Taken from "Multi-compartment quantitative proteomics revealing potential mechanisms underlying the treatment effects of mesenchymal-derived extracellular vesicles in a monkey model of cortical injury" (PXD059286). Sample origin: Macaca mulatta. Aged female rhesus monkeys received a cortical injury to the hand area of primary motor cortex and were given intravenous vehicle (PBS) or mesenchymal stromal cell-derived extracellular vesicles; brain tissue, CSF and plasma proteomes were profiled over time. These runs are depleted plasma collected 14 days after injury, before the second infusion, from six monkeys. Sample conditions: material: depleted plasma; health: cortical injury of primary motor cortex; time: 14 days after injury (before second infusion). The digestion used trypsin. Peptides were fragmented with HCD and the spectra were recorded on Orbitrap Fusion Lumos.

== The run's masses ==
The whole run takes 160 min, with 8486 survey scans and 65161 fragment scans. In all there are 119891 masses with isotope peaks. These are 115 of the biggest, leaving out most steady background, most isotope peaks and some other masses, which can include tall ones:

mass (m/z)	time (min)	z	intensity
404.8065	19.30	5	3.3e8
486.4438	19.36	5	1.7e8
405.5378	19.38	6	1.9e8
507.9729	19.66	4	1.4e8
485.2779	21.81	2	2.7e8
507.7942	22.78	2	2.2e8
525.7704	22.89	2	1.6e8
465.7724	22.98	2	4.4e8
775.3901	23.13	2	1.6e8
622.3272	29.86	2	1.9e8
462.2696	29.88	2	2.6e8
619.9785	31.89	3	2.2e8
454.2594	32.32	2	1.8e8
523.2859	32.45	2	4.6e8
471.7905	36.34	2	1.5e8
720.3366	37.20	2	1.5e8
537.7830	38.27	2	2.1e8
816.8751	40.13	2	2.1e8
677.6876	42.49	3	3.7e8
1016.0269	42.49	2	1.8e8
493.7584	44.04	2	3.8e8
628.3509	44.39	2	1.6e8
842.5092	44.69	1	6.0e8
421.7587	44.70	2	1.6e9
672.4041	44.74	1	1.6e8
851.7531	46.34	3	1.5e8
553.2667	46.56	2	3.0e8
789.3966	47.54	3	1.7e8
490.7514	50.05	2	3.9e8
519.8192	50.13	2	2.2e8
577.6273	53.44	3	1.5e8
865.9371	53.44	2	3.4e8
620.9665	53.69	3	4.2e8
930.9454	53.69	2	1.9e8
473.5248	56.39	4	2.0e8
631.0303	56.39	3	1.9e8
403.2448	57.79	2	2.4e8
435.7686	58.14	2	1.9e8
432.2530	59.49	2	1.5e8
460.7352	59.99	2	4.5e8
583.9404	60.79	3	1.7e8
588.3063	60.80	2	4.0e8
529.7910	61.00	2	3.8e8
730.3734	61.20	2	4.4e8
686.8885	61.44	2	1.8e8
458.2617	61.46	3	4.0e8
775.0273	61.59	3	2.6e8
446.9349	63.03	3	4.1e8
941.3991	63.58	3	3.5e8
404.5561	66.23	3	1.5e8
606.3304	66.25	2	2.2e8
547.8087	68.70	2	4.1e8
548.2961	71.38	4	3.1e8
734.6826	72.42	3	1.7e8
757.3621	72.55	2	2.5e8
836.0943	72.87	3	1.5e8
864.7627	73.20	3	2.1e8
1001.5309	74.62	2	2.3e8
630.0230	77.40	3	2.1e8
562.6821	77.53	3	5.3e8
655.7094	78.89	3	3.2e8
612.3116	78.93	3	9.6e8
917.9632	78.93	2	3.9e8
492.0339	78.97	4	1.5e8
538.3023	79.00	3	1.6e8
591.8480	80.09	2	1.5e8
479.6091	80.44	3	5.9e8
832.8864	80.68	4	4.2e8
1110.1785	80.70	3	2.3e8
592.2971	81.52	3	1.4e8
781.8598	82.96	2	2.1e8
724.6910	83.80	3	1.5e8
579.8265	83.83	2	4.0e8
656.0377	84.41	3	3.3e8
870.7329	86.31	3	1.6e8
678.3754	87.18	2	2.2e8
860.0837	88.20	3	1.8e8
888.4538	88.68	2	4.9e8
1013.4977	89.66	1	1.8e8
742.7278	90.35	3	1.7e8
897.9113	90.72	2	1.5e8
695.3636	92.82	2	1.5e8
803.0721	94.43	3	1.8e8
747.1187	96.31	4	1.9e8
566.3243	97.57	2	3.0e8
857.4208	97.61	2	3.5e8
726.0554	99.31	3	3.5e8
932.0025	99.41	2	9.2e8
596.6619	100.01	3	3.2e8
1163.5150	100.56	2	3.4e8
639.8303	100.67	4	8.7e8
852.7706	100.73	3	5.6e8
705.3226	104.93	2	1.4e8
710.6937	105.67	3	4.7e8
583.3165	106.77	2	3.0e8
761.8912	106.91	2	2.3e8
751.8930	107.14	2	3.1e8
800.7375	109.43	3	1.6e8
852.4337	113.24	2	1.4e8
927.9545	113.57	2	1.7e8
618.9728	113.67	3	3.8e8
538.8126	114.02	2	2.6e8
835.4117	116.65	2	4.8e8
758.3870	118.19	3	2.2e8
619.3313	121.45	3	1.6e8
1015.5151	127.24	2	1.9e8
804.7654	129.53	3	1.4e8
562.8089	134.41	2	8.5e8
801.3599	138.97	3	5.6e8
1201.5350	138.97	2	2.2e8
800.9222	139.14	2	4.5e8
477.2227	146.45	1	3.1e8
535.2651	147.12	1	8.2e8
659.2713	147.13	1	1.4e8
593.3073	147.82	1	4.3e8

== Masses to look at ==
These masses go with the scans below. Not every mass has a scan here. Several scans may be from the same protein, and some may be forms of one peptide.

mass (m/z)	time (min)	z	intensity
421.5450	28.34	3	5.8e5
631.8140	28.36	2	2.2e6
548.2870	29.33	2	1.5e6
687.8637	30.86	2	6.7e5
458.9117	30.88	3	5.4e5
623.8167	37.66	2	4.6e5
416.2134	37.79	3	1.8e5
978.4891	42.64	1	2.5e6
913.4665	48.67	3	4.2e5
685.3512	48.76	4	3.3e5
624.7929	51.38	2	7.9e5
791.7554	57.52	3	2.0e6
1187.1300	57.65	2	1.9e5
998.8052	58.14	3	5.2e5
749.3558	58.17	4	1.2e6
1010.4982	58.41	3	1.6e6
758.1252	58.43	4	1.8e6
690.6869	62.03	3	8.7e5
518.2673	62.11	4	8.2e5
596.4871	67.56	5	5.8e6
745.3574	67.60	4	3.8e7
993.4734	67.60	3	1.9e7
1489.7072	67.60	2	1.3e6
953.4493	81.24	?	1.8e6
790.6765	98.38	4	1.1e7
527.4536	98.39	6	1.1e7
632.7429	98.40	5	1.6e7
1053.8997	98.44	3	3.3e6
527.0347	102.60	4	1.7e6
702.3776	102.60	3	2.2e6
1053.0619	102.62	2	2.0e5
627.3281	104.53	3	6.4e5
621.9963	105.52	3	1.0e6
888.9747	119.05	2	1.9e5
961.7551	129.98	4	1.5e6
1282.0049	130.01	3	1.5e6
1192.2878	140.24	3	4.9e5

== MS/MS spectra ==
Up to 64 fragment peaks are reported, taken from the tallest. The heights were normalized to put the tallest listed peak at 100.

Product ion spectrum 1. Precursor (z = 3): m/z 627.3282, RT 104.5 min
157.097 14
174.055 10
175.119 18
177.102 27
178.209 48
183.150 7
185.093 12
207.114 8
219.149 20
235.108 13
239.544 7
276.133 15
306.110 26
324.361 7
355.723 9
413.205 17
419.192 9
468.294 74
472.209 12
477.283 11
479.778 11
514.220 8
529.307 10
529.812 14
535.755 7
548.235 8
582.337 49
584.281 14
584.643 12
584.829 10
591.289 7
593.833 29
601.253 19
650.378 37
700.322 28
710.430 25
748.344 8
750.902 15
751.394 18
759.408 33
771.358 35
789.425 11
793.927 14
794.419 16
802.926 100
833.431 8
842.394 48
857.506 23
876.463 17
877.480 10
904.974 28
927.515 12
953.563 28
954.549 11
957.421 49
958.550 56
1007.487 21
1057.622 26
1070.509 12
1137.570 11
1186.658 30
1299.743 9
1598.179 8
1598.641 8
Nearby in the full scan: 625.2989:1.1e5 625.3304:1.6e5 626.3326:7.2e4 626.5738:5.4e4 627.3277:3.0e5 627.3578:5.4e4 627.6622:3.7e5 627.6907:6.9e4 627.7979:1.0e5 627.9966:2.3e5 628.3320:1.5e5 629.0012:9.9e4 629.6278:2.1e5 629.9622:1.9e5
Interpretation: AGFSW[+31.9898]IEVTFKNPPVR 0.90
Source protein: Inter-alpha-trypsin inhibitor heavy chain 4 (ITIH4, F7GAF7)
Fragment matches:
m/z 175.119: y1
m/z 468.294: y4
m/z 582.337: y5
m/z 710.430: y6
m/z 355.723: y6²⁺
m/z 857.506: y7
m/z 958.550: y8
m/z 479.778: y8²⁺
m/z 1057.622: y9
m/z 529.307: y9²⁺
m/z 1186.658: y10
m/z 593.833: y10²⁺
m/z 1299.743: y11
m/z 650.378: y11²⁺
m/z 759.408: y12²⁺
m/z 802.926: y13²⁺
m/z 876.463: y14²⁺
m/z 584.643: y14³⁺
m/z 904.974: y15²⁺
m/z 276.133: b3
m/z 584.829: y10-H2O²⁺
m/z 750.902: y12-NH3²⁺
m/z 793.927: y13-H2O²⁺
m/z 794.419: y13-NH3²⁺
m/z 207.114: internal FS-CO
m/z 235.108: internal FS
m/z 306.110: internal SW[+31.9898]
m/z 419.192: internal SW[+31.9898]I
m/z 548.235: internal SW[+31.9898]IE

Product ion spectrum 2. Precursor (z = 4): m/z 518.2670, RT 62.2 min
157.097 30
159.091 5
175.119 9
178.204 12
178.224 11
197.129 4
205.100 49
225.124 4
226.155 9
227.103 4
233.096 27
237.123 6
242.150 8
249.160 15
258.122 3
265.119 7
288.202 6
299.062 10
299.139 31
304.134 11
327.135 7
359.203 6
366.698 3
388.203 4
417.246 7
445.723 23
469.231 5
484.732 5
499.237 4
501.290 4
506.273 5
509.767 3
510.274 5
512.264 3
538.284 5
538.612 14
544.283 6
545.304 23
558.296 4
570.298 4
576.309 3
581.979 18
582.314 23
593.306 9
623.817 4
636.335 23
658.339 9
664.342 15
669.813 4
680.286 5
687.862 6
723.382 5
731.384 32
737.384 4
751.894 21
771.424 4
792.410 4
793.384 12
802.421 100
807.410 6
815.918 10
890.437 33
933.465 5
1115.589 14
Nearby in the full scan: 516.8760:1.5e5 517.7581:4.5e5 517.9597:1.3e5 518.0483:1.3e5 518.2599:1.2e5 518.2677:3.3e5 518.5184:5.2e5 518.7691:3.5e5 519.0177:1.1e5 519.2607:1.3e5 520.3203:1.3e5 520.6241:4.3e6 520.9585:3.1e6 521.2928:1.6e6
Interpretation: YYLQGAKMPKPEASFSPR 0.99
Source protein: Inter-alpha-trypsin inhibitor heavy chain 4 (ITIH4, F7GAF7)
Fragment matches:
m/z 175.119: y1
m/z 359.203: y3
m/z 506.273: y4
m/z 593.306: y5
m/z 664.342: y6
m/z 793.384: y7
m/z 890.437: y8
m/z 445.723: y8²⁺
m/z 509.767: y9²⁺
m/z 1115.589: y10
m/z 558.296: y10²⁺
m/z 623.817: y11²⁺
m/z 687.862: y12²⁺
m/z 723.382: y13²⁺
m/z 751.894: y14²⁺
m/z 815.918: y15²⁺
m/z 544.283: y15³⁺
m/z 581.979: y16³⁺
m/z 636.335: y17³⁺
m/z 327.135: b2
m/z 807.410: b7-NH3
m/z 469.231: b8-H2O²⁺
m/z 299.139: a2
m/z 388.203: internal GAKM
m/z 582.314: y16³⁺+i
Likely also present: TMAWQEIR (2+, m/z 517.76): b2 233.096, y2 288.202, b3 304.134, y3 417.246, y4 545.304, y5 731.384, y6 802.421, y7 933.465

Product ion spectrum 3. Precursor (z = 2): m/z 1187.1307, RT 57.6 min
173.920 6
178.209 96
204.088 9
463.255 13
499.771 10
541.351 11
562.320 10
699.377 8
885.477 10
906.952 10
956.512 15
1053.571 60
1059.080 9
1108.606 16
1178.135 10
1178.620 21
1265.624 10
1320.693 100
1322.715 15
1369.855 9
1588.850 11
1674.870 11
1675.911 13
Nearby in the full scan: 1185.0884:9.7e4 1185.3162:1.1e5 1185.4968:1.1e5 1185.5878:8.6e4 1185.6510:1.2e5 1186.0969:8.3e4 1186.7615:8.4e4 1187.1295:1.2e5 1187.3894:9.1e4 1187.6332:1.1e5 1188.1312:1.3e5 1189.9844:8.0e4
Interpretation: RLAISPPATSNPDPAVSHVTNTK 0.90
Source protein: Inter-alpha-trypsin inhibitor heavy chain 4 (ITIH4, F7GAF7)
Fragment matches:
m/z 463.255: y4
m/z 562.320: y5
m/z 699.377: y6
m/z 885.477: y8
m/z 956.512: y9
m/z 1053.571: y10
m/z 1265.624: y12
m/z 541.351: b5
m/z 1108.606: b11
m/z 1320.693: b13
m/z 1674.870: b17
m/z 1178.135: parent-H2O²⁺
m/z 1178.620: parent-NH3²⁺

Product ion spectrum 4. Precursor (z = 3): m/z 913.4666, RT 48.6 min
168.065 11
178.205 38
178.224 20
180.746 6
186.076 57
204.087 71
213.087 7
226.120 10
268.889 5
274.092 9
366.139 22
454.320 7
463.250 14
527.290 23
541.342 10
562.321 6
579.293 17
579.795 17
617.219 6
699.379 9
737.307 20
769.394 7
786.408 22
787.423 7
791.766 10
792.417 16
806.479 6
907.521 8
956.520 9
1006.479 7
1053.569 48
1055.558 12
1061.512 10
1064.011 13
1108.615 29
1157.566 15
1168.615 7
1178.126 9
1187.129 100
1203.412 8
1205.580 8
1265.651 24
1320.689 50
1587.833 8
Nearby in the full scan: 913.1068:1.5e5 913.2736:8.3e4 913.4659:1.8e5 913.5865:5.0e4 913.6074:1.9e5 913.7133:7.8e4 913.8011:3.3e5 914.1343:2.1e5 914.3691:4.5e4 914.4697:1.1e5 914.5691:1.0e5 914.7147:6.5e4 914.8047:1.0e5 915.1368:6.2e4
Interpretation: RLAISPPATSNPDPAVSHVTNTK with O-linked sugar of composition HexNAc1Hex1 (+365.132 Da); the site is not settled 0.90
Source protein: Inter-alpha-trypsin inhibitor heavy chain 4 (ITIH4, F7GAF7)
Fragment matches:
m/z 463.250: y4
m/z 562.321: y5
m/z 699.379: y6
m/z 786.408: y7
m/z 956.520: y9
m/z 1053.569: y10
m/z 527.290: y10²⁺
m/z 1168.615: y11
m/z 1265.651: y12
m/z 454.320: b4
m/z 541.342: b5
m/z 806.479: b8
m/z 907.521: b9
m/z 1108.615: b11
m/z 1320.689: b13
m/z 1587.833: b16
m/z 769.394: y7-NH3
m/z 168.065: HexNAc-2H2O oxonium
m/z 186.076: HexNAc-H2O oxonium
m/z 204.087: HexNAc oxonium
m/z 366.139: HexHexNAc oxonium
m/z 791.766: Y0³⁺
m/z 1187.129: Y0²⁺
m/z 213.087: internal PD

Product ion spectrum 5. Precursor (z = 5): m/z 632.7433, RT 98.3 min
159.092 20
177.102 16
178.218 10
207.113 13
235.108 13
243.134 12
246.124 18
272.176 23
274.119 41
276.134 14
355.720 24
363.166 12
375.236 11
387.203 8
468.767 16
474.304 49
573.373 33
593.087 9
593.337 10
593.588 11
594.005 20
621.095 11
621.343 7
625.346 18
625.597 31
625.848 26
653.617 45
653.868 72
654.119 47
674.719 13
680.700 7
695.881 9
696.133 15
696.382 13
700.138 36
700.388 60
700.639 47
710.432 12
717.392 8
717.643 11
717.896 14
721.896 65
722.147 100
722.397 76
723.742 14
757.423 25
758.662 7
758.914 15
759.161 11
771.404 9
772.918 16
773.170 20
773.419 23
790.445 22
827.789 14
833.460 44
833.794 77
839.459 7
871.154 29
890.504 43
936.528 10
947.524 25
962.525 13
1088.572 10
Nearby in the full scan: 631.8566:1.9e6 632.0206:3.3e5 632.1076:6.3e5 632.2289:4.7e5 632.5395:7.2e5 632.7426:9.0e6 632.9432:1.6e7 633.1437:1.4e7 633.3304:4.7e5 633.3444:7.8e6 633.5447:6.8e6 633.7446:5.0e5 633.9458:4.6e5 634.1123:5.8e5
Interpretation: AGFSWIEVTFKNPPVRVHASPEHVVVTR 0.99
Source protein: Inter-alpha-trypsin inhibitor heavy chain 4 (ITIH4, F7GAF7)
Fragment matches:
m/z 375.236: y3
m/z 474.304: y4
m/z 573.373: y5
m/z 710.432: y6
m/z 355.720: y6²⁺
m/z 936.528: y8
m/z 468.767: y8²⁺
m/z 890.504: y16²⁺
m/z 594.005: y16³⁺
m/z 947.524: y17²⁺
m/z 674.719: y18³⁺
m/z 723.742: y19³⁺
m/z 757.423: y20³⁺
m/z 790.445: y21³⁺
m/z 833.460: y22³⁺
m/z 871.154: y23³⁺
m/z 276.134: b3
m/z 363.166: b4
m/z 387.203: internal SWI
m/z 159.092: imm(W)
m/z 833.794: y22³⁺+i

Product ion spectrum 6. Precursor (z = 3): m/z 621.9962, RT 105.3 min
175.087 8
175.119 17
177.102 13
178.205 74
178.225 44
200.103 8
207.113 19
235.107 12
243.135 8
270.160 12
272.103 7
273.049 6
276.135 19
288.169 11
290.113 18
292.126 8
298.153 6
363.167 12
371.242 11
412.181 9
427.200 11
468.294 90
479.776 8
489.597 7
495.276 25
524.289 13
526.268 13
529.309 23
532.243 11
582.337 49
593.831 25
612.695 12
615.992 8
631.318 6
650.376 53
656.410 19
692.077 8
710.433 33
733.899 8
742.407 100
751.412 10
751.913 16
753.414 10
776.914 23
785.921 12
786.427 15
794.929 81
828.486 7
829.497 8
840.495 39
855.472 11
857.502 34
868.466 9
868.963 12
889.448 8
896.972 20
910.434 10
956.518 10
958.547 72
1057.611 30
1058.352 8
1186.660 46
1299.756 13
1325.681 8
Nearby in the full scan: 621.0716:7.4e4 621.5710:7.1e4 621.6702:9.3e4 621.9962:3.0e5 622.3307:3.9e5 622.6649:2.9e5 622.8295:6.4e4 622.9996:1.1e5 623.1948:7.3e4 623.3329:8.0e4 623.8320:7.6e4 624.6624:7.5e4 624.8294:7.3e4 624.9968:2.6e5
Against scan 1, the neutral mass is about 16.00 Da lighter. The peaks in common include scan 1's y8, y8²⁺, y9, y9²⁺, y10, y10²⁺, y11 and y11²⁺. Shifted by that mass, divided by the ion's charge: that scan's y12²⁺ to 751.412, y13²⁺ to 794.929, y14²⁺ to 868.466, y15²⁺ to 896.972.
Interpretation: AGFSW[+15.9949]IEVTFKNPPVR 0.90
Source protein: Inter-alpha-trypsin inhibitor heavy chain 4 (ITIH4, F7GAF7)
Fragment matches:
m/z 175.119: y1
m/z 371.242: y3
m/z 468.294: y4
m/z 582.337: y5
m/z 710.433: y6
m/z 857.502: y7
m/z 958.547: y8
m/z 479.776: y8²⁺
m/z 1057.611: y9
m/z 529.309: y9²⁺
m/z 1186.660: y10
m/z 593.831: y10²⁺
m/z 1299.756: y11
m/z 650.376: y11²⁺
m/z 751.412: y12²⁺
m/z 794.929: y13²⁺
m/z 868.466: y14²⁺
m/z 896.972: y15²⁺
m/z 276.135: b3
m/z 363.167: b4
m/z 742.407: y12-H2O²⁺
m/z 785.921: y13-H2O²⁺
m/z 615.992: parent-H2O³⁺
m/z 207.113: internal FS-CO
m/z 235.107: internal FS
m/z 243.135: internal IE
m/z 272.103: internal SW[+15.9949]-H2O
m/z 290.113: internal SW[+15.9949]
m/z 532.243: internal SW[+15.9949]IE
m/z 751.913: y12²⁺+i
m/z 786.427: y13-H2O²⁺+i
m/z 868.963: y14²⁺+i

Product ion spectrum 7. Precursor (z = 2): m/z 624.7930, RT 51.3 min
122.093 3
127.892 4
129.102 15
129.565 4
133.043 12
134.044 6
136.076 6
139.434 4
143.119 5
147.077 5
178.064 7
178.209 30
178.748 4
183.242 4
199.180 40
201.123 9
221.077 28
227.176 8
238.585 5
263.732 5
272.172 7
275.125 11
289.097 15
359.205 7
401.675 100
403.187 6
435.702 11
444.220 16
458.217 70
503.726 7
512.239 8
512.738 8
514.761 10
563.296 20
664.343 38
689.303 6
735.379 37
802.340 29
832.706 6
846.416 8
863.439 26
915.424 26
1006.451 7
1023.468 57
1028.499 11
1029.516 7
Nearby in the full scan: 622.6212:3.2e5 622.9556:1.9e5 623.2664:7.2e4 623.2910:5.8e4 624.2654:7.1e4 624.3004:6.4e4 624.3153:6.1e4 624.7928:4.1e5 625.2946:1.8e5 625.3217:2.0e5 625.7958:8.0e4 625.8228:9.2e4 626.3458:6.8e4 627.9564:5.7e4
Interpretation: HHQGPMNLLSD 0.99
Source protein: Inter-alpha-trypsin inhibitor heavy chain 4 (ITIH4, F7GAF7)
Fragment matches:
m/z 134.044: y1
m/z 221.077: y2
m/z 846.416: y8
m/z 275.125: b2
m/z 403.187: b3
m/z 802.340: b7
m/z 401.675: b7²⁺
m/z 915.424: b8
m/z 458.217: b8²⁺
m/z 1028.499: b9
m/z 514.761: b9²⁺
m/z 199.180: internal LL-CO
m/z 201.123: internal LS
m/z 227.176: internal LL

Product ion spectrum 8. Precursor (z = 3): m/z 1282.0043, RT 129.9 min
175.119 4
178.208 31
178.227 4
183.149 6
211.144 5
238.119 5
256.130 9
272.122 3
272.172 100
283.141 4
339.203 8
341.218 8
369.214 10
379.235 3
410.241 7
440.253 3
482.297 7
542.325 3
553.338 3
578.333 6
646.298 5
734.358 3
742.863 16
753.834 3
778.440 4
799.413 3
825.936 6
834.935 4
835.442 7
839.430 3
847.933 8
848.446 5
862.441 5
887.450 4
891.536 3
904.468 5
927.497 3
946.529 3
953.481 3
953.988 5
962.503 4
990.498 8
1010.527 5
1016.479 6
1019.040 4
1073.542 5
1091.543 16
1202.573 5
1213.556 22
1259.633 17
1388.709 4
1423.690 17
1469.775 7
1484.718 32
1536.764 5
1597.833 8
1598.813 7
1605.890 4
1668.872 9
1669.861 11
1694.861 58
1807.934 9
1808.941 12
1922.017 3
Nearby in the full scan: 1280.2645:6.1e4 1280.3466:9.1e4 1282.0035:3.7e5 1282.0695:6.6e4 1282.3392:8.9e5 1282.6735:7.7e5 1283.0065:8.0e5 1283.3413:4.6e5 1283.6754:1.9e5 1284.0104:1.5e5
Interpretation: IKEATM[+15.9949]TAQTPAPIQAPSAILPLPGQSVEQLC[+57.0215]VDPR 0.90
Source protein: Inter-alpha-trypsin inhibitor heavy chain 4 (ITIH4, F7GAF7)
Fragment matches:
m/z 175.119: y1
m/z 272.172: y2
m/z 646.298: y5
m/z 887.450: y7
m/z 1016.479: y8
m/z 1202.573: y10
m/z 1484.718: y13
m/z 742.863: y13²⁺
m/z 1694.861: y15
m/z 847.933: y15²⁺
m/z 1807.934: y16
m/z 904.468: y16²⁺
m/z 862.441: b8
m/z 990.498: b9
m/z 1091.543: b10
m/z 1259.633: b12
m/z 1469.775: b14
m/z 1597.833: b15
m/z 799.413: b15²⁺
m/z 1668.872: b16
m/z 834.935: b16²⁺
m/z 962.503: b19²⁺
m/z 1019.040: b20²⁺
m/z 734.358: y13-NH3²⁺
m/z 839.430: y15-NH3²⁺
m/z 1073.542: b10-H2O
m/z 825.936: b16-H2O²⁺
m/z 953.481: b19-H2O²⁺
m/z 953.988: b19-NH3²⁺
m/z 1010.527: b20-NH3²⁺
m/z 183.149: internal PI-CO
m/z 211.144: internal PI
m/z 238.119: internal APS-H2O
m/z 256.130: internal APS
m/z 283.141: internal PGQ
m/z 339.203: internal PIQ
m/z 369.214: internal PSAI
m/z 379.235: internal PAPI
m/z 410.241: internal APIQ
m/z 482.297: internal PSAIL
m/z 578.333: internal PAPIQA
m/z 835.442: b16²⁺+i
m/z 1808.941: y16+i

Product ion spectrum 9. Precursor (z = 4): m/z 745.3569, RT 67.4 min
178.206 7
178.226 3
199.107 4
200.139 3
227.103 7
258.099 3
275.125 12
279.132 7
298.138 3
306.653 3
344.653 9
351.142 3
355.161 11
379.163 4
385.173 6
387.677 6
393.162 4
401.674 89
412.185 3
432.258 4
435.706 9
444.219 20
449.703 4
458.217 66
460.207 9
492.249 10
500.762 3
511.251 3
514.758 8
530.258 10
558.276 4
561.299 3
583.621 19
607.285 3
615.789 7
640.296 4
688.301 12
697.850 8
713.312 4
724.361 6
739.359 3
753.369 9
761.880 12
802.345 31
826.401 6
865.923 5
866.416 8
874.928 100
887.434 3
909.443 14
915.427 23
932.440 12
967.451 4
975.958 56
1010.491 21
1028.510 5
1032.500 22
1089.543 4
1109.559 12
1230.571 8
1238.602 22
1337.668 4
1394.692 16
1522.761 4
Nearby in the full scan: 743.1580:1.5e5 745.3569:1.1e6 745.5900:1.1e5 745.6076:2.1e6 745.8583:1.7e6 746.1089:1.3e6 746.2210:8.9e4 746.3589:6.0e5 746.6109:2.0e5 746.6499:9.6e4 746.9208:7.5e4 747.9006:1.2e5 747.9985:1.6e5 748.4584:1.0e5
Relative to scan 7, the neutral mass is about 1729.83 Da heavier. The peaks in common include scan 7's b2, b7, b7²⁺, b8, b8²⁺, b9 and b9²⁺.
Interpretation: HHQGPMNLLSDPEQGVEVTGQYEREK 0.99
Source protein: Inter-alpha-trypsin inhibitor heavy chain 4 (ITIH4, F7GAF7)
Fragment matches:
m/z 432.258: y3
m/z 561.299: y4
m/z 724.361: y5
m/z 909.443: y7
m/z 1010.491: y8
m/z 1109.559: y9
m/z 1238.602: y10
m/z 1337.668: y11
m/z 1394.692: y12
m/z 697.850: y12²⁺
m/z 1522.761: y13
m/z 761.880: y13²⁺
m/z 826.401: y14²⁺
m/z 874.928: y15²⁺
m/z 583.621: y15³⁺
m/z 932.440: y16²⁺
m/z 975.958: y17²⁺
m/z 1032.500: y18²⁺
m/z 275.125: b2
m/z 460.207: b4
m/z 279.132: b5²⁺
m/z 688.301: b6
m/z 344.653: b6²⁺
m/z 802.345: b7
m/z 401.674: b7²⁺
m/z 915.427: b8
m/z 458.217: b8²⁺
m/z 1028.510: b9
m/z 514.758: b9²⁺
m/z 558.276: b10²⁺
m/z 1230.571: b11
m/z 615.789: b11²⁺
m/z 753.369: y13-NH3²⁺
m/z 865.923: y15-H2O²⁺
m/z 866.416: y15-NH3²⁺
m/z 967.451: y17-NH3²⁺
m/z 385.173: b3-H2O
m/z 393.162: b7-NH3²⁺
m/z 449.703: b8-NH3²⁺
m/z 887.434: a8
m/z 199.107: internal PE-CO
m/z 227.103: internal PE
m/z 355.161: internal PEQ
m/z 412.185: internal PEQG
m/z 511.251: internal PEQGV
m/z 640.296: internal PEQGVE

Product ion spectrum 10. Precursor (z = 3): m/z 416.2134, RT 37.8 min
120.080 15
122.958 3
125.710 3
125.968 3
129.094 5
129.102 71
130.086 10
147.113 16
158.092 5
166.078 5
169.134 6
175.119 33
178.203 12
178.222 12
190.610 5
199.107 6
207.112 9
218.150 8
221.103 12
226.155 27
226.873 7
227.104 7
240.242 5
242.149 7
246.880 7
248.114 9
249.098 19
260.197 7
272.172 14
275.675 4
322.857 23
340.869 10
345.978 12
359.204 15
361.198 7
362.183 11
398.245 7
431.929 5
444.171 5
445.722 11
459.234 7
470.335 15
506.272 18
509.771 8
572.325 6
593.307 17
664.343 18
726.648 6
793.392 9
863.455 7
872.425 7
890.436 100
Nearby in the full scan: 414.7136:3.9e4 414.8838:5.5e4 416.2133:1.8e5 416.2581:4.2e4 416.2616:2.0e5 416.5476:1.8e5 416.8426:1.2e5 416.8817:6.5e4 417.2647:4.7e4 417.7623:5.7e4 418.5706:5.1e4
Against scan 2, this peptide measures about 823.42 Da lighter. The peaks in common include scan 2's y3, y4, y5, y6, y7, y8, y8²⁺ and y9²⁺.
Interpretation: MPKPEASFSPR 0.99
Source protein: Inter-alpha-trypsin inhibitor heavy chain 4 (ITIH4, F7GAF7)
Fragment matches:
m/z 175.119: y1
m/z 272.172: y2
m/z 359.204: y3
m/z 506.272: y4
m/z 593.307: y5
m/z 664.343: y6
m/z 793.392: y7
m/z 890.436: y8
m/z 445.722: y8²⁺
m/z 509.771: y9²⁺
m/z 158.092: y1-NH3
m/z 872.425: y8-H2O
m/z 362.183: b7-H2O²⁺
m/z 199.107: internal PE-CO
m/z 226.155: internal PK
m/z 227.104: internal PE
m/z 120.080: imm(F)

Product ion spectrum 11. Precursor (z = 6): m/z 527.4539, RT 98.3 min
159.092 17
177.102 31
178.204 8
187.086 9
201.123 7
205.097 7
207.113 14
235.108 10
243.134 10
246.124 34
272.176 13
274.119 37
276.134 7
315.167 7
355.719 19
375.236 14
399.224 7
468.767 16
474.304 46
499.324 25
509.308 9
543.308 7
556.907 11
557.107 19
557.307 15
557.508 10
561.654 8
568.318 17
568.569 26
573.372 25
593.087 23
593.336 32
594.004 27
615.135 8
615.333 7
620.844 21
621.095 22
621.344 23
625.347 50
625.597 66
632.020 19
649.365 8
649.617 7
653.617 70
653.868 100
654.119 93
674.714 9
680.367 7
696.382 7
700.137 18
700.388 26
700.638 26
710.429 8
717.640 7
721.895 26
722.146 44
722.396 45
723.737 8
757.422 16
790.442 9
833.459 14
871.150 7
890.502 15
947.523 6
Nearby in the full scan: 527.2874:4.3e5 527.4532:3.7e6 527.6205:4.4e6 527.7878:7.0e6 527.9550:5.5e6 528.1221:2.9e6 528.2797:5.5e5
The same neutral mass as scan 5, at another charge and at about the same time. Shared peaks include that scan's y16³⁺, y17²⁺, y18³⁺, y19³⁺, y20³⁺, y21³⁺, y22³⁺ and y23³⁺.
Interpretation: AGFSWIEVTFKNPPVRVHASPEHVVVTR 0.99
Source protein: Inter-alpha-trypsin inhibitor heavy chain 4 (ITIH4, F7GAF7)
Fragment matches:
m/z 375.236: y3
m/z 474.304: y4
m/z 573.372: y5
m/z 710.429: y6
m/z 355.719: y6²⁺
m/z 468.767: y8²⁺
m/z 561.654: y15³⁺
m/z 890.502: y16²⁺
m/z 594.004: y16³⁺
m/z 947.523: y17²⁺
m/z 632.020: y17³⁺
m/z 674.714: y18³⁺
m/z 723.737: y19³⁺
m/z 757.422: y20³⁺
m/z 790.442: y21³⁺
m/z 833.459: y22³⁺
m/z 871.150: y23³⁺
m/z 276.134: b3
m/z 159.092: imm(W)

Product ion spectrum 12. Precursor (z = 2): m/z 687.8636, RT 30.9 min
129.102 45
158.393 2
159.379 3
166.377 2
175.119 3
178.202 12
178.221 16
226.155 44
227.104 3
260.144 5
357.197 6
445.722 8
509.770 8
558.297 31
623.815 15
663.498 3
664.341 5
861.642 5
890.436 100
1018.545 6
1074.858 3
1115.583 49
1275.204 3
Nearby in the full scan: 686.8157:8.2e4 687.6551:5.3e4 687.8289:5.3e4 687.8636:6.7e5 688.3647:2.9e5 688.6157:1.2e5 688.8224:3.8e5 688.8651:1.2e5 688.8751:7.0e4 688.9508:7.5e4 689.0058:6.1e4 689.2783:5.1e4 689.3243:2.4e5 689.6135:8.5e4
Against scan 10, this peptide measures about 128.09 Da heavier. The peaks in common include scan 10's y1, y6, y8, y8²⁺ and y9²⁺.
Interpretation: KMPKPEASFSPR 0.99
Source protein: Inter-alpha-trypsin inhibitor heavy chain 4 (ITIH4, F7GAF7)
Fragment matches:
m/z 175.119: y1
m/z 664.341: y6
m/z 890.436: y8
m/z 445.722: y8²⁺
m/z 509.770: y9²⁺
m/z 1115.583: y10
m/z 558.297: y10²⁺
m/z 623.815: y11²⁺
m/z 260.144: b2
m/z 357.197: b3
m/z 226.155: internal PK
m/z 227.104: internal PE

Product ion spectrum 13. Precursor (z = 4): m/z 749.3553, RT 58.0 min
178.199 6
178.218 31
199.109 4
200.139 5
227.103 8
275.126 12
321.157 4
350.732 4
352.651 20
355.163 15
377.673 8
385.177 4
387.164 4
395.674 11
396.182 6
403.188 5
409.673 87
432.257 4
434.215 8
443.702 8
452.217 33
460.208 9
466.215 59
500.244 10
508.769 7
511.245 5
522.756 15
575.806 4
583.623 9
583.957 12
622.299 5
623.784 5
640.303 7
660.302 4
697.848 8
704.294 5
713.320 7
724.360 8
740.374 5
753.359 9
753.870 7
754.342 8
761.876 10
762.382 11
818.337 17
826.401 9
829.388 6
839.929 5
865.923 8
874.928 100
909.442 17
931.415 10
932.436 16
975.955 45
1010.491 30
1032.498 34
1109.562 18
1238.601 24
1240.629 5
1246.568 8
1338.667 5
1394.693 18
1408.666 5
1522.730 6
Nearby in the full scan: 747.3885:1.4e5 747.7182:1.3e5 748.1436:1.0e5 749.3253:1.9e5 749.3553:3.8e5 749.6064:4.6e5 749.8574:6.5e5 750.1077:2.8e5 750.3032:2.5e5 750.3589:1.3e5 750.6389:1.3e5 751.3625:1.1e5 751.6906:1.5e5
Relative to scan 9, this peptide measures about 15.99 Da heavier. Recurring here: that scan's y12²⁺, y13²⁺, y14²⁺, y15²⁺, y15³⁺, y16²⁺, y17²⁺ and y18²⁺. Moved by the same mass, divided by the ion's charge: that scan's b6 to 704.294, b6²⁺ to 352.651, b7 to 818.337, b7²⁺ to 409.673, b8 to 931.415.
Interpretation: HHQGPM[+15.9949]NLLSDPEQGVEVTGQYEREK 0.99
Source protein: Inter-alpha-trypsin inhibitor heavy chain 4 (ITIH4, F7GAF7)
Fragment matches:
m/z 432.257: y3
m/z 724.360: y5
m/z 909.442: y7
m/z 1010.491: y8
m/z 1109.562: y9
m/z 1238.601: y10
m/z 1394.693: y12
m/z 697.848: y12²⁺
m/z 761.876: y13²⁺
m/z 826.401: y14²⁺
m/z 874.928: y15²⁺
m/z 583.623: y15³⁺
m/z 932.436: y16²⁺
m/z 975.955: y17²⁺
m/z 1032.498: y18²⁺
m/z 275.126: b2
m/z 403.188: b3
m/z 460.208: b4
m/z 704.294: b6
m/z 352.651: b6²⁺
m/z 818.337: b7
m/z 409.673: b7²⁺
m/z 931.415: b8
m/z 466.215: b8²⁺
m/z 522.756: b9²⁺
m/z 1246.568: b11
m/z 623.784: b11²⁺
m/z 753.359: y13-NH3²⁺
m/z 865.923: y15-H2O²⁺
m/z 385.177: b3-H2O
m/z 754.342: b7-CH4SO
m/z 1408.666: b13-CH4SO
m/z 199.109: internal PE-CO
m/z 227.103: internal PE
m/z 355.163: internal PEQ
m/z 583.957: y15³⁺+i
m/z 762.382: y13²⁺+i

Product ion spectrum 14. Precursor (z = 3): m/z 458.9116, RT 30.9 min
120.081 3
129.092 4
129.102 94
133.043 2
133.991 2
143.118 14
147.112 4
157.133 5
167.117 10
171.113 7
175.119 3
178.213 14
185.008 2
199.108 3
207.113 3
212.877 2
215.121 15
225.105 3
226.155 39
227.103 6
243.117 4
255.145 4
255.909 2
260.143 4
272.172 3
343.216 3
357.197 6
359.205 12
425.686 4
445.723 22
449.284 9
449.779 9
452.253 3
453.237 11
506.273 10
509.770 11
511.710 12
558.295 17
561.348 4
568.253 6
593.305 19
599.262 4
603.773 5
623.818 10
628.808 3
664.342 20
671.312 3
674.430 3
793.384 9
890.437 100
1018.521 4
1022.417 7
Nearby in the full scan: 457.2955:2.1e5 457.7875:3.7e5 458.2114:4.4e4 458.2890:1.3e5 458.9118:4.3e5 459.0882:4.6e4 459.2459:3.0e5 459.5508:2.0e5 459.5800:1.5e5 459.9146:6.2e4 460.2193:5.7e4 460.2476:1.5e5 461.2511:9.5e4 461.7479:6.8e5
The same neutral mass as scan 12, at another charge and at about the same time. The peaks in common include scan 12's b3, y1, y6, y8, y8²⁺, y9²⁺, y10²⁺ and y11²⁺.
Interpretation: KMPKPEASFSPR 0.99
Source protein: Inter-alpha-trypsin inhibitor heavy chain 4 (ITIH4, F7GAF7)
Fragment matches:
m/z 175.119: y1
m/z 272.172: y2
m/z 359.205: y3
m/z 506.273: y4
m/z 593.305: y5
m/z 664.342: y6
m/z 793.384: y7
m/z 890.437: y8
m/z 445.723: y8²⁺
m/z 509.770: y9²⁺
m/z 558.295: y10²⁺
m/z 623.818: y11²⁺
m/z 260.143: b2
m/z 357.197: b3
m/z 255.145: y2-NH3
m/z 243.117: b2-NH3
m/z 453.237: parent-NH3³⁺
m/z 199.108: internal PE-CO
m/z 226.155: internal PK
m/z 227.103: internal PE
m/z 452.253: internal PKPE
m/z 120.081: imm(F)

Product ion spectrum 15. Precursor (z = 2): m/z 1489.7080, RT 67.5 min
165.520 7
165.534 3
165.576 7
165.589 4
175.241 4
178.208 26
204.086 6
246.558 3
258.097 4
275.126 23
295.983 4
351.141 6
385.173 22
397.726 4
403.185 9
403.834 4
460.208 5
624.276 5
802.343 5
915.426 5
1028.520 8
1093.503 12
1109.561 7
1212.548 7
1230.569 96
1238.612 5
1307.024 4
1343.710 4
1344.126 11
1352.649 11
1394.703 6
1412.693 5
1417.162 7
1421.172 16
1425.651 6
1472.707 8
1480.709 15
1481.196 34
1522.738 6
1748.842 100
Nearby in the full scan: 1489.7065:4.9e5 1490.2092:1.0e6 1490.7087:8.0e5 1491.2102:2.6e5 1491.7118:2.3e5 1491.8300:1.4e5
The same neutral mass as scan 9, at another charge and at about the same time. Shared peaks include that scan's b7, b8, b9, b11, y9, y10, y12 and y13.
Interpretation: HHQGPMNLLSDPEQGVEVTGQYEREK 0.90
Source protein: Inter-alpha-trypsin inhibitor heavy chain 4 (ITIH4, F7GAF7)
Fragment matches:
m/z 1109.561: y9
m/z 1238.612: y10
m/z 1394.703: y12
m/z 1522.738: y13
m/z 1748.842: y15
m/z 1352.649: y24²⁺
m/z 1421.172: y25²⁺
m/z 275.126: b2
m/z 403.185: b3
m/z 460.208: b4
m/z 802.343: b7
m/z 915.426: b8
m/z 1028.520: b9
m/z 1230.569: b11
m/z 1344.126: y24-NH3²⁺
m/z 385.173: b3-H2O
m/z 1212.548: b11-H2O
m/z 1480.709: parent-H2O²⁺
m/z 1481.196: parent-NH3²⁺

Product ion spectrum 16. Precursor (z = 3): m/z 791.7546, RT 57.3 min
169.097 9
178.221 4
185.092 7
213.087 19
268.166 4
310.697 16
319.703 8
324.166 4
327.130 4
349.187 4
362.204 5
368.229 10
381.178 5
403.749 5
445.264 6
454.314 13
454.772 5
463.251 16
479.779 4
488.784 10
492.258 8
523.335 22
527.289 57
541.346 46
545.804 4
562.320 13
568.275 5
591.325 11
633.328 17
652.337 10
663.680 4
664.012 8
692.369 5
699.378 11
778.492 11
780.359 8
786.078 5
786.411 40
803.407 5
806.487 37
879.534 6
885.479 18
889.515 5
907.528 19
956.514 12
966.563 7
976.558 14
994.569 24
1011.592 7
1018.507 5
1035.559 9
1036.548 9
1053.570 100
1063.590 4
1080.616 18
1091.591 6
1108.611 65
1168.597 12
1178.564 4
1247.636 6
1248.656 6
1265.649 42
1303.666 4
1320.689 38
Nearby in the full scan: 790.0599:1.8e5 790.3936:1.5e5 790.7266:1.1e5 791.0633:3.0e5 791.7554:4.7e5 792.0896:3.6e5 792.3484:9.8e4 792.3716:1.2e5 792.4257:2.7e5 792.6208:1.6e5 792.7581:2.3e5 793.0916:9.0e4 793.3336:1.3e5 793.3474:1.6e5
Same neutral mass as scan 3, in a different charge state and at about the same time. Recurring here: that scan's b13, y4, y5, y6, y8, y9, y10 and y12.
Interpretation: RLAISPPATSNPDPAVSHVTNTK 0.99
Source protein: Inter-alpha-trypsin inhibitor heavy chain 4 (ITIH4, F7GAF7)
Fragment matches:
m/z 362.204: y3
m/z 463.251: y4
m/z 562.320: y5
m/z 699.378: y6
m/z 786.411: y7
m/z 885.479: y8
m/z 956.514: y9
m/z 1053.570: y10
m/z 527.289: y10²⁺
m/z 1168.597: y11
m/z 1265.649: y12
m/z 633.328: y12²⁺
m/z 454.314: b4
m/z 541.346: b5
m/z 319.703: b6²⁺
m/z 368.229: b7²⁺
m/z 806.487: b8
m/z 403.749: b8²⁺
m/z 907.528: b9
m/z 994.569: b10
m/z 1108.611: b11
m/z 1320.689: b13
m/z 1035.559: y10-H2O
m/z 1036.548: y10-NH3
m/z 1247.636: y12-H2O
m/z 523.335: b5-H2O
m/z 310.697: b6-H2O²⁺
m/z 445.264: b9-H2O²⁺
m/z 976.558: b10-H2O
m/z 488.784: b10-H2O²⁺
m/z 1091.591: b11-NH3
m/z 545.804: b11-H2O²⁺
m/z 1303.666: b13-NH3
m/z 652.337: b13-NH3²⁺
m/z 778.492: a8
m/z 1080.616: a11
m/z 786.078: parent-NH3³⁺
m/z 169.097: internal PA
m/z 185.092: internal SP
m/z 213.087: internal PD
m/z 268.166: internal PAV
m/z 324.166: internal VSH
m/z 327.130: internal NPD
m/z 381.178: internal PDPA
m/z 492.258: internal PAVSH
m/z 568.275: internal PPATSN
m/z 591.325: internal PAVSHV

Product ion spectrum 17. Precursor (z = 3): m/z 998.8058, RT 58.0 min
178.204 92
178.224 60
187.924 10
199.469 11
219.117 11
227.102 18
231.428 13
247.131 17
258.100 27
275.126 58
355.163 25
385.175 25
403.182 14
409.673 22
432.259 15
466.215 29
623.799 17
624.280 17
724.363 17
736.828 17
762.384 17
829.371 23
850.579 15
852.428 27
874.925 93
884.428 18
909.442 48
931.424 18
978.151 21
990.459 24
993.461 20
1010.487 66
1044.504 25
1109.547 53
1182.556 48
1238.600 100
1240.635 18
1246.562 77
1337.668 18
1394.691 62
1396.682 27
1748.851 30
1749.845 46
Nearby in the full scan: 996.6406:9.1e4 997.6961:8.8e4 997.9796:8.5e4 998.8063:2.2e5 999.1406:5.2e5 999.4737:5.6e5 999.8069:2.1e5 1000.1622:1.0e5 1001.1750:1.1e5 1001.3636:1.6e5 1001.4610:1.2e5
The same neutral mass as scan 13, in a different charge state and at about the same time. Recurring here: that scan's y3, y5, y7, y8, y9, y10, y12 and y15²⁺.
Interpretation: HHQGPM[+15.9949]NLLSDPEQGVEVTGQYEREK 0.99
Source protein: Inter-alpha-trypsin inhibitor heavy chain 4 (ITIH4, F7GAF7)
Fragment matches:
m/z 432.259: y3
m/z 724.363: y5
m/z 852.428: y6
m/z 909.442: y7
m/z 1010.487: y8
m/z 1109.547: y9
m/z 1238.600: y10
m/z 1337.668: y11
m/z 1394.691: y12
m/z 1748.851: y15
m/z 874.925: y15²⁺
m/z 275.126: b2
m/z 403.182: b3
m/z 409.673: b7²⁺
m/z 931.424: b8
m/z 466.215: b8²⁺
m/z 1044.504: b9
m/z 1246.562: b11
m/z 736.828: b13²⁺
m/z 829.371: b15²⁺
m/z 993.461: y8-NH3
m/z 385.175: b3-H2O
m/z 247.131: a2
m/z 227.102: internal PE
m/z 355.163: internal PEQ
m/z 1749.845: y15+i

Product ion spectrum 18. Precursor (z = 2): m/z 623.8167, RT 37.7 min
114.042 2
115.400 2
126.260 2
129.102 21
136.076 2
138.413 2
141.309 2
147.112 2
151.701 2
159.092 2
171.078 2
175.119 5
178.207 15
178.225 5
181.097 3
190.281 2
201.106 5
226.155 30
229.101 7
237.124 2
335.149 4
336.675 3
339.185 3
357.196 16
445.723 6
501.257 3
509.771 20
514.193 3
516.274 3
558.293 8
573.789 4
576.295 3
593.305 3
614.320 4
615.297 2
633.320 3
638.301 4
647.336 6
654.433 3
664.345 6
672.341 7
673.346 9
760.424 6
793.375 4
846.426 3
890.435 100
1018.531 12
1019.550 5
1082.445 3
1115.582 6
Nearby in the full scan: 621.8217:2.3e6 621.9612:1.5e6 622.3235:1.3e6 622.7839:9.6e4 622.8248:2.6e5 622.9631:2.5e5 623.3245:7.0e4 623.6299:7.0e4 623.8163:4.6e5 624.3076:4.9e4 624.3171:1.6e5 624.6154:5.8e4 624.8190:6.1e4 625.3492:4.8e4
The same neutral mass as scan 10, in a different charge state and at about the same time. Recurring here: that scan's y1, y5, y6, y7, y8, y8²⁺ and y9²⁺.
Interpretation: MPKPEASFSPR 0.99
Source protein: Inter-alpha-trypsin inhibitor heavy chain 4 (ITIH4, F7GAF7)
Fragment matches:
m/z 175.119: y1
m/z 593.305: y5
m/z 664.345: y6
m/z 793.375: y7
m/z 890.435: y8
m/z 445.723: y8²⁺
m/z 1018.531: y9
m/z 509.771: y9²⁺
m/z 1115.582: y10
m/z 558.293: y10²⁺
m/z 229.101: b2
m/z 357.196: b3
m/z 501.257: y9-NH3²⁺
m/z 339.185: b3-H2O
m/z 201.106: a2
m/z 615.297: parent-NH3²⁺
m/z 226.155: internal PK

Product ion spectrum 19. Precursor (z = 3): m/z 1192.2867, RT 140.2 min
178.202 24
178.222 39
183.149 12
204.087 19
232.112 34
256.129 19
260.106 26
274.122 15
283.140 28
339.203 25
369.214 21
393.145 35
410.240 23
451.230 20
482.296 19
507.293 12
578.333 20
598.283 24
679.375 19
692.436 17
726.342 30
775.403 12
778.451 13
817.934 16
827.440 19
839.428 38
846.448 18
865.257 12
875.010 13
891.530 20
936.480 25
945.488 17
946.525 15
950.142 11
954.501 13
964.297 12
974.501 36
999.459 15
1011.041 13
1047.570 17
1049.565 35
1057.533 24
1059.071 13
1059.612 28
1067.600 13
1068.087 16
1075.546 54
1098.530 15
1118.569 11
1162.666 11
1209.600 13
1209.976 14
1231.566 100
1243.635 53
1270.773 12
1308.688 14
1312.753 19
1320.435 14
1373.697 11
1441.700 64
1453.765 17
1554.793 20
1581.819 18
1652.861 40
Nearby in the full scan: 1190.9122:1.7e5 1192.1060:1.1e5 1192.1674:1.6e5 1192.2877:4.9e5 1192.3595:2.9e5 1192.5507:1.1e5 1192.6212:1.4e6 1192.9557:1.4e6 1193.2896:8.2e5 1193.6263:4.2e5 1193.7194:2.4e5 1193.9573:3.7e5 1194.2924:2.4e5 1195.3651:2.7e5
Interpretation: IKEATMTAQTPAPIQAPSAILPLPGQSVEQLC[+57.0215]VD 0.90
Source protein: Inter-alpha-trypsin inhibitor heavy chain 4 (ITIH4, F7GAF7)
Fragment matches:
m/z 393.145: y3
m/z 1231.566: y11
m/z 1441.700: y13
m/z 1554.793: y14
m/z 775.403: b7
m/z 846.448: b8
m/z 974.501: b9
m/z 1075.546: b10
m/z 1243.635: b12
m/z 1453.765: b14
m/z 1581.819: b15
m/z 1652.861: b16
m/z 954.501: b19²⁺
m/z 1011.041: b20²⁺
m/z 1067.600: b21²⁺
m/z 1057.533: b10-H2O
m/z 817.934: b16-H2O²⁺
m/z 945.488: b19-H2O²⁺
m/z 1059.071: b21-NH3²⁺
m/z 256.129: internal APS
m/z 283.140: internal PGQ
m/z 339.203: internal PIQ
m/z 369.214: internal PSAI
m/z 410.240: internal APIQ
m/z 482.296: internal PSAIL
m/z 507.293: internal PAPIQ
m/z 578.333: internal PAPIQA
m/z 598.283: internal PGQSVE

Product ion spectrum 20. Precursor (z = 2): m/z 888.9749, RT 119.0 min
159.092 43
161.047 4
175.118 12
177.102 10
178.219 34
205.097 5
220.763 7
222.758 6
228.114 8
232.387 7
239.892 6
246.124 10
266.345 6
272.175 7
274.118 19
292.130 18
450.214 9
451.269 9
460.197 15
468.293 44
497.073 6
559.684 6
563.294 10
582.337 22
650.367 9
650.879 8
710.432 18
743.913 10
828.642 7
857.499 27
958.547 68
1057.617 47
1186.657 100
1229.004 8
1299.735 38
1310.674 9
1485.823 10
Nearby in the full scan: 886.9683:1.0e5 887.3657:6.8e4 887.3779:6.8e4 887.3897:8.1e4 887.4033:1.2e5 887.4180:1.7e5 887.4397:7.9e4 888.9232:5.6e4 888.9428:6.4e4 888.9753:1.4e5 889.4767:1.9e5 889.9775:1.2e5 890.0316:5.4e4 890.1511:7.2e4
Compared with scan 6, the neutral mass is about 87.03 Da lighter. Shared peaks include scan 6's y4, y5, y6, y7, y8, y9, y10 and y11.
Interpretation: GFSWIEVTFKNPPVR 0.99
Source protein: Inter-alpha-trypsin inhibitor heavy chain 4 (ITIH4, F7GAF7)
Fragment matches:
m/z 175.118: y1
m/z 468.293: y4
m/z 582.337: y5
m/z 710.432: y6
m/z 857.499: y7
m/z 958.547: y8
m/z 1057.617: y9
m/z 1186.657: y10
m/z 1299.735: y11
m/z 1485.823: y12
m/z 205.097: b2
m/z 292.130: b3
m/z 451.269: y4-NH3
m/z 274.118: b3-H2O
m/z 460.197: b4-H2O
m/z 177.102: a2
m/z 159.092: imm(W)

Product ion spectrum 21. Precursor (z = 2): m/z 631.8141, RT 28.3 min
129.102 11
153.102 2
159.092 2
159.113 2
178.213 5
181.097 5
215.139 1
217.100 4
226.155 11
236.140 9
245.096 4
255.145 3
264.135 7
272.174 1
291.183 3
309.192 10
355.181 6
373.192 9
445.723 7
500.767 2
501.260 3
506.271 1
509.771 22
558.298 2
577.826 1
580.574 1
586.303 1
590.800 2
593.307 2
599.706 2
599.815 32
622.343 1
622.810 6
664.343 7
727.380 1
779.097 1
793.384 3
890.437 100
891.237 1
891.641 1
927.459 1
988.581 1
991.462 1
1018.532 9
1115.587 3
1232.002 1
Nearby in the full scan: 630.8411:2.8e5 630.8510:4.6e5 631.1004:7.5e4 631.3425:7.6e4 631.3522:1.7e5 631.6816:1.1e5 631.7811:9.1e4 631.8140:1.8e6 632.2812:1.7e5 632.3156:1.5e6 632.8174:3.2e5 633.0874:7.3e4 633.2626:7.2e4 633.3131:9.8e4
Compared with scan 18, this peptide measures about 15.99 Da heavier. Recurring here: that scan's y6, y7, y8, y8²⁺, y9, y9²⁺, y10 and y10²⁺. Shifted by that mass: that scan's b2 to 245.096, b3 to 373.192.
Interpretation: M[+15.9949]PKPEASFSPR 0.99
Source protein: Inter-alpha-trypsin inhibitor heavy chain 4 (ITIH4, F7GAF7)
Fragment matches:
m/z 272.174: y2
m/z 506.271: y4
m/z 593.307: y5
m/z 664.343: y6
m/z 793.384: y7
m/z 890.437: y8
m/z 445.723: y8²⁺
m/z 1018.532: y9
m/z 509.771: y9²⁺
m/z 1115.587: y10
m/z 558.298: y10²⁺
m/z 245.096: b2
m/z 373.192: b3
m/z 991.462: b9
m/z 255.145: y2-NH3
m/z 500.767: y9-H2O²⁺
m/z 501.260: y9-NH3²⁺
m/z 181.097: b2-CH4SO
m/z 309.192: b3-CH4SO
m/z 355.181: b3-H2O
m/z 927.459: b9-CH4SO
m/z 217.100: a2
m/z 599.815: parent-CH4SO²⁺
m/z 622.810: parent-H2O²⁺
m/z 226.155: internal PK

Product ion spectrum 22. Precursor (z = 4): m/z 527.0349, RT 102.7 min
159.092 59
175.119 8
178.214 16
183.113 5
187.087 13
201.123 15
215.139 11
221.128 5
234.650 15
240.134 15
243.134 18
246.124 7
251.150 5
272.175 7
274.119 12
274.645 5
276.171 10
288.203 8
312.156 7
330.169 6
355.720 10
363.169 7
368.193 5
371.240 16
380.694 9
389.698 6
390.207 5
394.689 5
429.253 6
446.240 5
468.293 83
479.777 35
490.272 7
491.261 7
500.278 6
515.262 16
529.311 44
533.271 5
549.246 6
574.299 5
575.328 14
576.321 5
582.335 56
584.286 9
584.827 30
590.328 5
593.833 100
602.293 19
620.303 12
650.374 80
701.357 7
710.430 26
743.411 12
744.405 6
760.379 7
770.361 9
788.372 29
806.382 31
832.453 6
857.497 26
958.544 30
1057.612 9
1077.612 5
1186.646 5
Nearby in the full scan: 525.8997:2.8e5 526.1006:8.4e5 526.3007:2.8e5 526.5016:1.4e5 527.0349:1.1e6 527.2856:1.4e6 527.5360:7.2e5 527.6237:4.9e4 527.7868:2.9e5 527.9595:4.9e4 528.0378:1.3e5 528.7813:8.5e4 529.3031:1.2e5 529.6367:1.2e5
Against scan 20, this peptide measures about 328.18 Da heavier. The peaks in common include that scan's y1, y4, y5, y6, y7, y8 and y9. Moved by the same mass: scan 20's b2 to 533.271 (b5 here), b3 to 620.303 (b6 here).
Interpretation: EKAGFSWIEVTFKNPPVR 0.99
Source protein: Inter-alpha-trypsin inhibitor heavy chain 4 (ITIH4, F7GAF7)
Fragment matches:
m/z 175.119: y1
m/z 371.240: y3
m/z 468.293: y4
m/z 234.650: y4²⁺
m/z 582.335: y5
m/z 710.430: y6
m/z 355.720: y6²⁺
m/z 857.497: y7
m/z 429.253: y7²⁺
m/z 958.544: y8
m/z 479.777: y8²⁺
m/z 1057.612: y9
m/z 529.311: y9²⁺
m/z 593.833: y10²⁺
m/z 650.374: y11²⁺
m/z 743.411: y12²⁺
m/z 533.271: b5
m/z 620.303: b6
m/z 806.382: b7
m/z 584.827: y10-H2O²⁺
m/z 240.134: b2-H2O
m/z 312.156: b3-NH3
m/z 368.193: b4-H2O
m/z 515.262: b5-H2O
m/z 602.293: b6-H2O
m/z 788.372: b7-H2O
m/z 394.689: b7-H2O²⁺
m/z 183.113: internal VT-H2O
m/z 201.123: internal VT
m/z 215.139: internal IE-CO
m/z 243.134: internal IE
m/z 246.124: internal SW-CO
m/z 274.119: internal SW
m/z 276.171: internal FK
m/z 363.169: internal AGFS
m/z 491.261: internal TFKN
m/z 159.092: imm(W)

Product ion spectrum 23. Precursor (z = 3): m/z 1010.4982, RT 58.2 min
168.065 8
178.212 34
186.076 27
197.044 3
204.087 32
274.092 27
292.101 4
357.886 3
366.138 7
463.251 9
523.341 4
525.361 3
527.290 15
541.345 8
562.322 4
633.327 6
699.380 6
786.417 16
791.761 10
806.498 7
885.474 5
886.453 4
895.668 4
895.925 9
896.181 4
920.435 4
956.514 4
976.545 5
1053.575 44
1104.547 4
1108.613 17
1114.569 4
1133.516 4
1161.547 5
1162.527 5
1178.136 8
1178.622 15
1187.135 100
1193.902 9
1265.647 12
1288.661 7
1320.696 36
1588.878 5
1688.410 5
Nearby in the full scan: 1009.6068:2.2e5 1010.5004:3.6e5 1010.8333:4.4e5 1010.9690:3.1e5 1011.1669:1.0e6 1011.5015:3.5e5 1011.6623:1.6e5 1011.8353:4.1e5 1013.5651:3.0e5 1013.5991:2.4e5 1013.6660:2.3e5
Interpretation: RLAISPPATSNPDPAVSHVTNTK with O-linked sugar of composition HexNAc1Hex1NeuAc1 (+656.228 Da) (unlocalised) 0.90
Source protein: Inter-alpha-trypsin inhibitor heavy chain 4 (ITIH4, F7GAF7)
Fragment matches:
m/z 463.251: y4
m/z 562.322: y5
m/z 699.380: y6
m/z 786.417: y7
m/z 885.474: y8
m/z 956.514: y9
m/z 1053.575: y10
m/z 527.290: y10²⁺
m/z 1265.647: y12
m/z 633.327: y12²⁺
m/z 541.345: b5
m/z 806.498: b8
m/z 1108.613: b11
m/z 1320.696: b13
m/z 523.341: b5-H2O
m/z 976.545: b10-H2O
m/z 168.065: HexNAc-2H2O oxonium
m/z 186.076: HexNAc-H2O oxonium
m/z 204.087: HexNAc oxonium
m/z 274.092: NeuAc-H2O oxonium
m/z 292.101: NeuAc oxonium
m/z 366.138: HexHexNAc oxonium
m/z 791.761: Y0³⁺
m/z 1187.135: Y0²⁺
m/z 1288.661: Y1²⁺

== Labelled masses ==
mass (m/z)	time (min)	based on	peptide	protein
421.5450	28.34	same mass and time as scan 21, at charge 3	M[+15.9949]PKPEASFSPR	ITIH4
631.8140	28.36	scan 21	M[+15.9949]PKPEASFSPR	ITIH4
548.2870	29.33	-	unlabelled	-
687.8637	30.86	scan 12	KMPKPEASFSPR	ITIH4
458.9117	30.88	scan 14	KMPKPEASFSPR	ITIH4
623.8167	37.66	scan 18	MPKPEASFSPR	ITIH4
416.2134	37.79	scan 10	MPKPEASFSPR	ITIH4
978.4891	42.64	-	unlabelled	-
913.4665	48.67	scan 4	RLAISPPATSNPDPAVSHVTNTK plus O-linked sugar of composition HexNAc1Hex1 (+365.132 Da), site not determined	ITIH4
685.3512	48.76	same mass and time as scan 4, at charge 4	RLAISPPATSNPDPAVSHVTNTK with O-linked sugar of composition HexNAc1Hex1 (+365.132 Da) (unlocalised)	ITIH4
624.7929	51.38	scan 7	HHQGPMNLLSD	ITIH4
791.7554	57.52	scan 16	RLAISPPATSNPDPAVSHVTNTK	ITIH4
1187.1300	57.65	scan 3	RLAISPPATSNPDPAVSHVTNTK	ITIH4
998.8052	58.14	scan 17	HHQGPM[+15.9949]NLLSDPEQGVEVTGQYEREK	ITIH4
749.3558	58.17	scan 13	HHQGPM[+15.9949]NLLSDPEQGVEVTGQYEREK	ITIH4
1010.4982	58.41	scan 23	RLAISPPATSNPDPAVSHVTNTK and O-linked sugar of composition HexNAc1Hex1NeuAc1 (+656.228 Da), position not fixed by the fragments	ITIH4
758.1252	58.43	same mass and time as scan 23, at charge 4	RLAISPPATSNPDPAVSHVTNTK + O-linked sugar of composition HexNAc1Hex1NeuAc1 (+656.228 Da) (site open)	ITIH4
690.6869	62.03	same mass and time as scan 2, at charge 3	YYLQGAKMPKPEASFSPR	ITIH4
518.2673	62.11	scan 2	YYLQGAKMPKPEASFSPR	ITIH4
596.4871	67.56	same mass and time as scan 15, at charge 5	HHQGPMNLLSDPEQGVEVTGQYEREK	ITIH4
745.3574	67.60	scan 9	HHQGPMNLLSDPEQGVEVTGQYEREK	ITIH4
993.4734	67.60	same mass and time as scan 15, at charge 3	HHQGPMNLLSDPEQGVEVTGQYEREK	ITIH4
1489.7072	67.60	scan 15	HHQGPMNLLSDPEQGVEVTGQYEREK	ITIH4
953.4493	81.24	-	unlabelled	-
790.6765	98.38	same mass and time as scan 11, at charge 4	AGFSWIEVTFKNPPVRVHASPEHVVVTR	ITIH4
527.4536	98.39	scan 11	AGFSWIEVTFKNPPVRVHASPEHVVVTR	ITIH4
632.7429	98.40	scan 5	AGFSWIEVTFKNPPVRVHASPEHVVVTR	ITIH4
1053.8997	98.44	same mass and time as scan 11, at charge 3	AGFSWIEVTFKNPPVRVHASPEHVVVTR	ITIH4
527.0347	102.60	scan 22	EKAGFSWIEVTFKNPPVR	ITIH4
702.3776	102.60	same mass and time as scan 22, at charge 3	EKAGFSWIEVTFKNPPVR	ITIH4
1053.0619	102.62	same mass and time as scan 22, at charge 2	EKAGFSWIEVTFKNPPVR	ITIH4
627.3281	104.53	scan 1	AGFSW[+31.9898]IEVTFKNPPVR	ITIH4
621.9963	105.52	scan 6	AGFSW[+15.9949]IEVTFKNPPVR	ITIH4
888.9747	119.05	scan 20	GFSWIEVTFKNPPVR	ITIH4
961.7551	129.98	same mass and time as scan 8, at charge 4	IKEATM[+15.9949]TAQTPAPIQAPSAILPLPGQSVEQLC[+57.0215]VDPR	ITIH4
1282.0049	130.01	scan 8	IKEATM[+15.9949]TAQTPAPIQAPSAILPLPGQSVEQLC[+57.0215]VDPR	ITIH4
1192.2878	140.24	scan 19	IKEATMTAQTPAPIQAPSAILPLPGQSVEQLC[+57.0215]VD	ITIH4

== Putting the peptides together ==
- Scans 1, 2, 3, 4, 5, 6, 7, 8, 9, 10, 11, 12, 13, 14, 15, 16, 17, 18, 19, 20, 21, 22 and 23: 12 peptides of Inter-alpha-trypsin inhibitor heavy chain 4 (ITIH4, F7GAF7). These scans cover residues 627-644 and 689-801 of its 926 residues.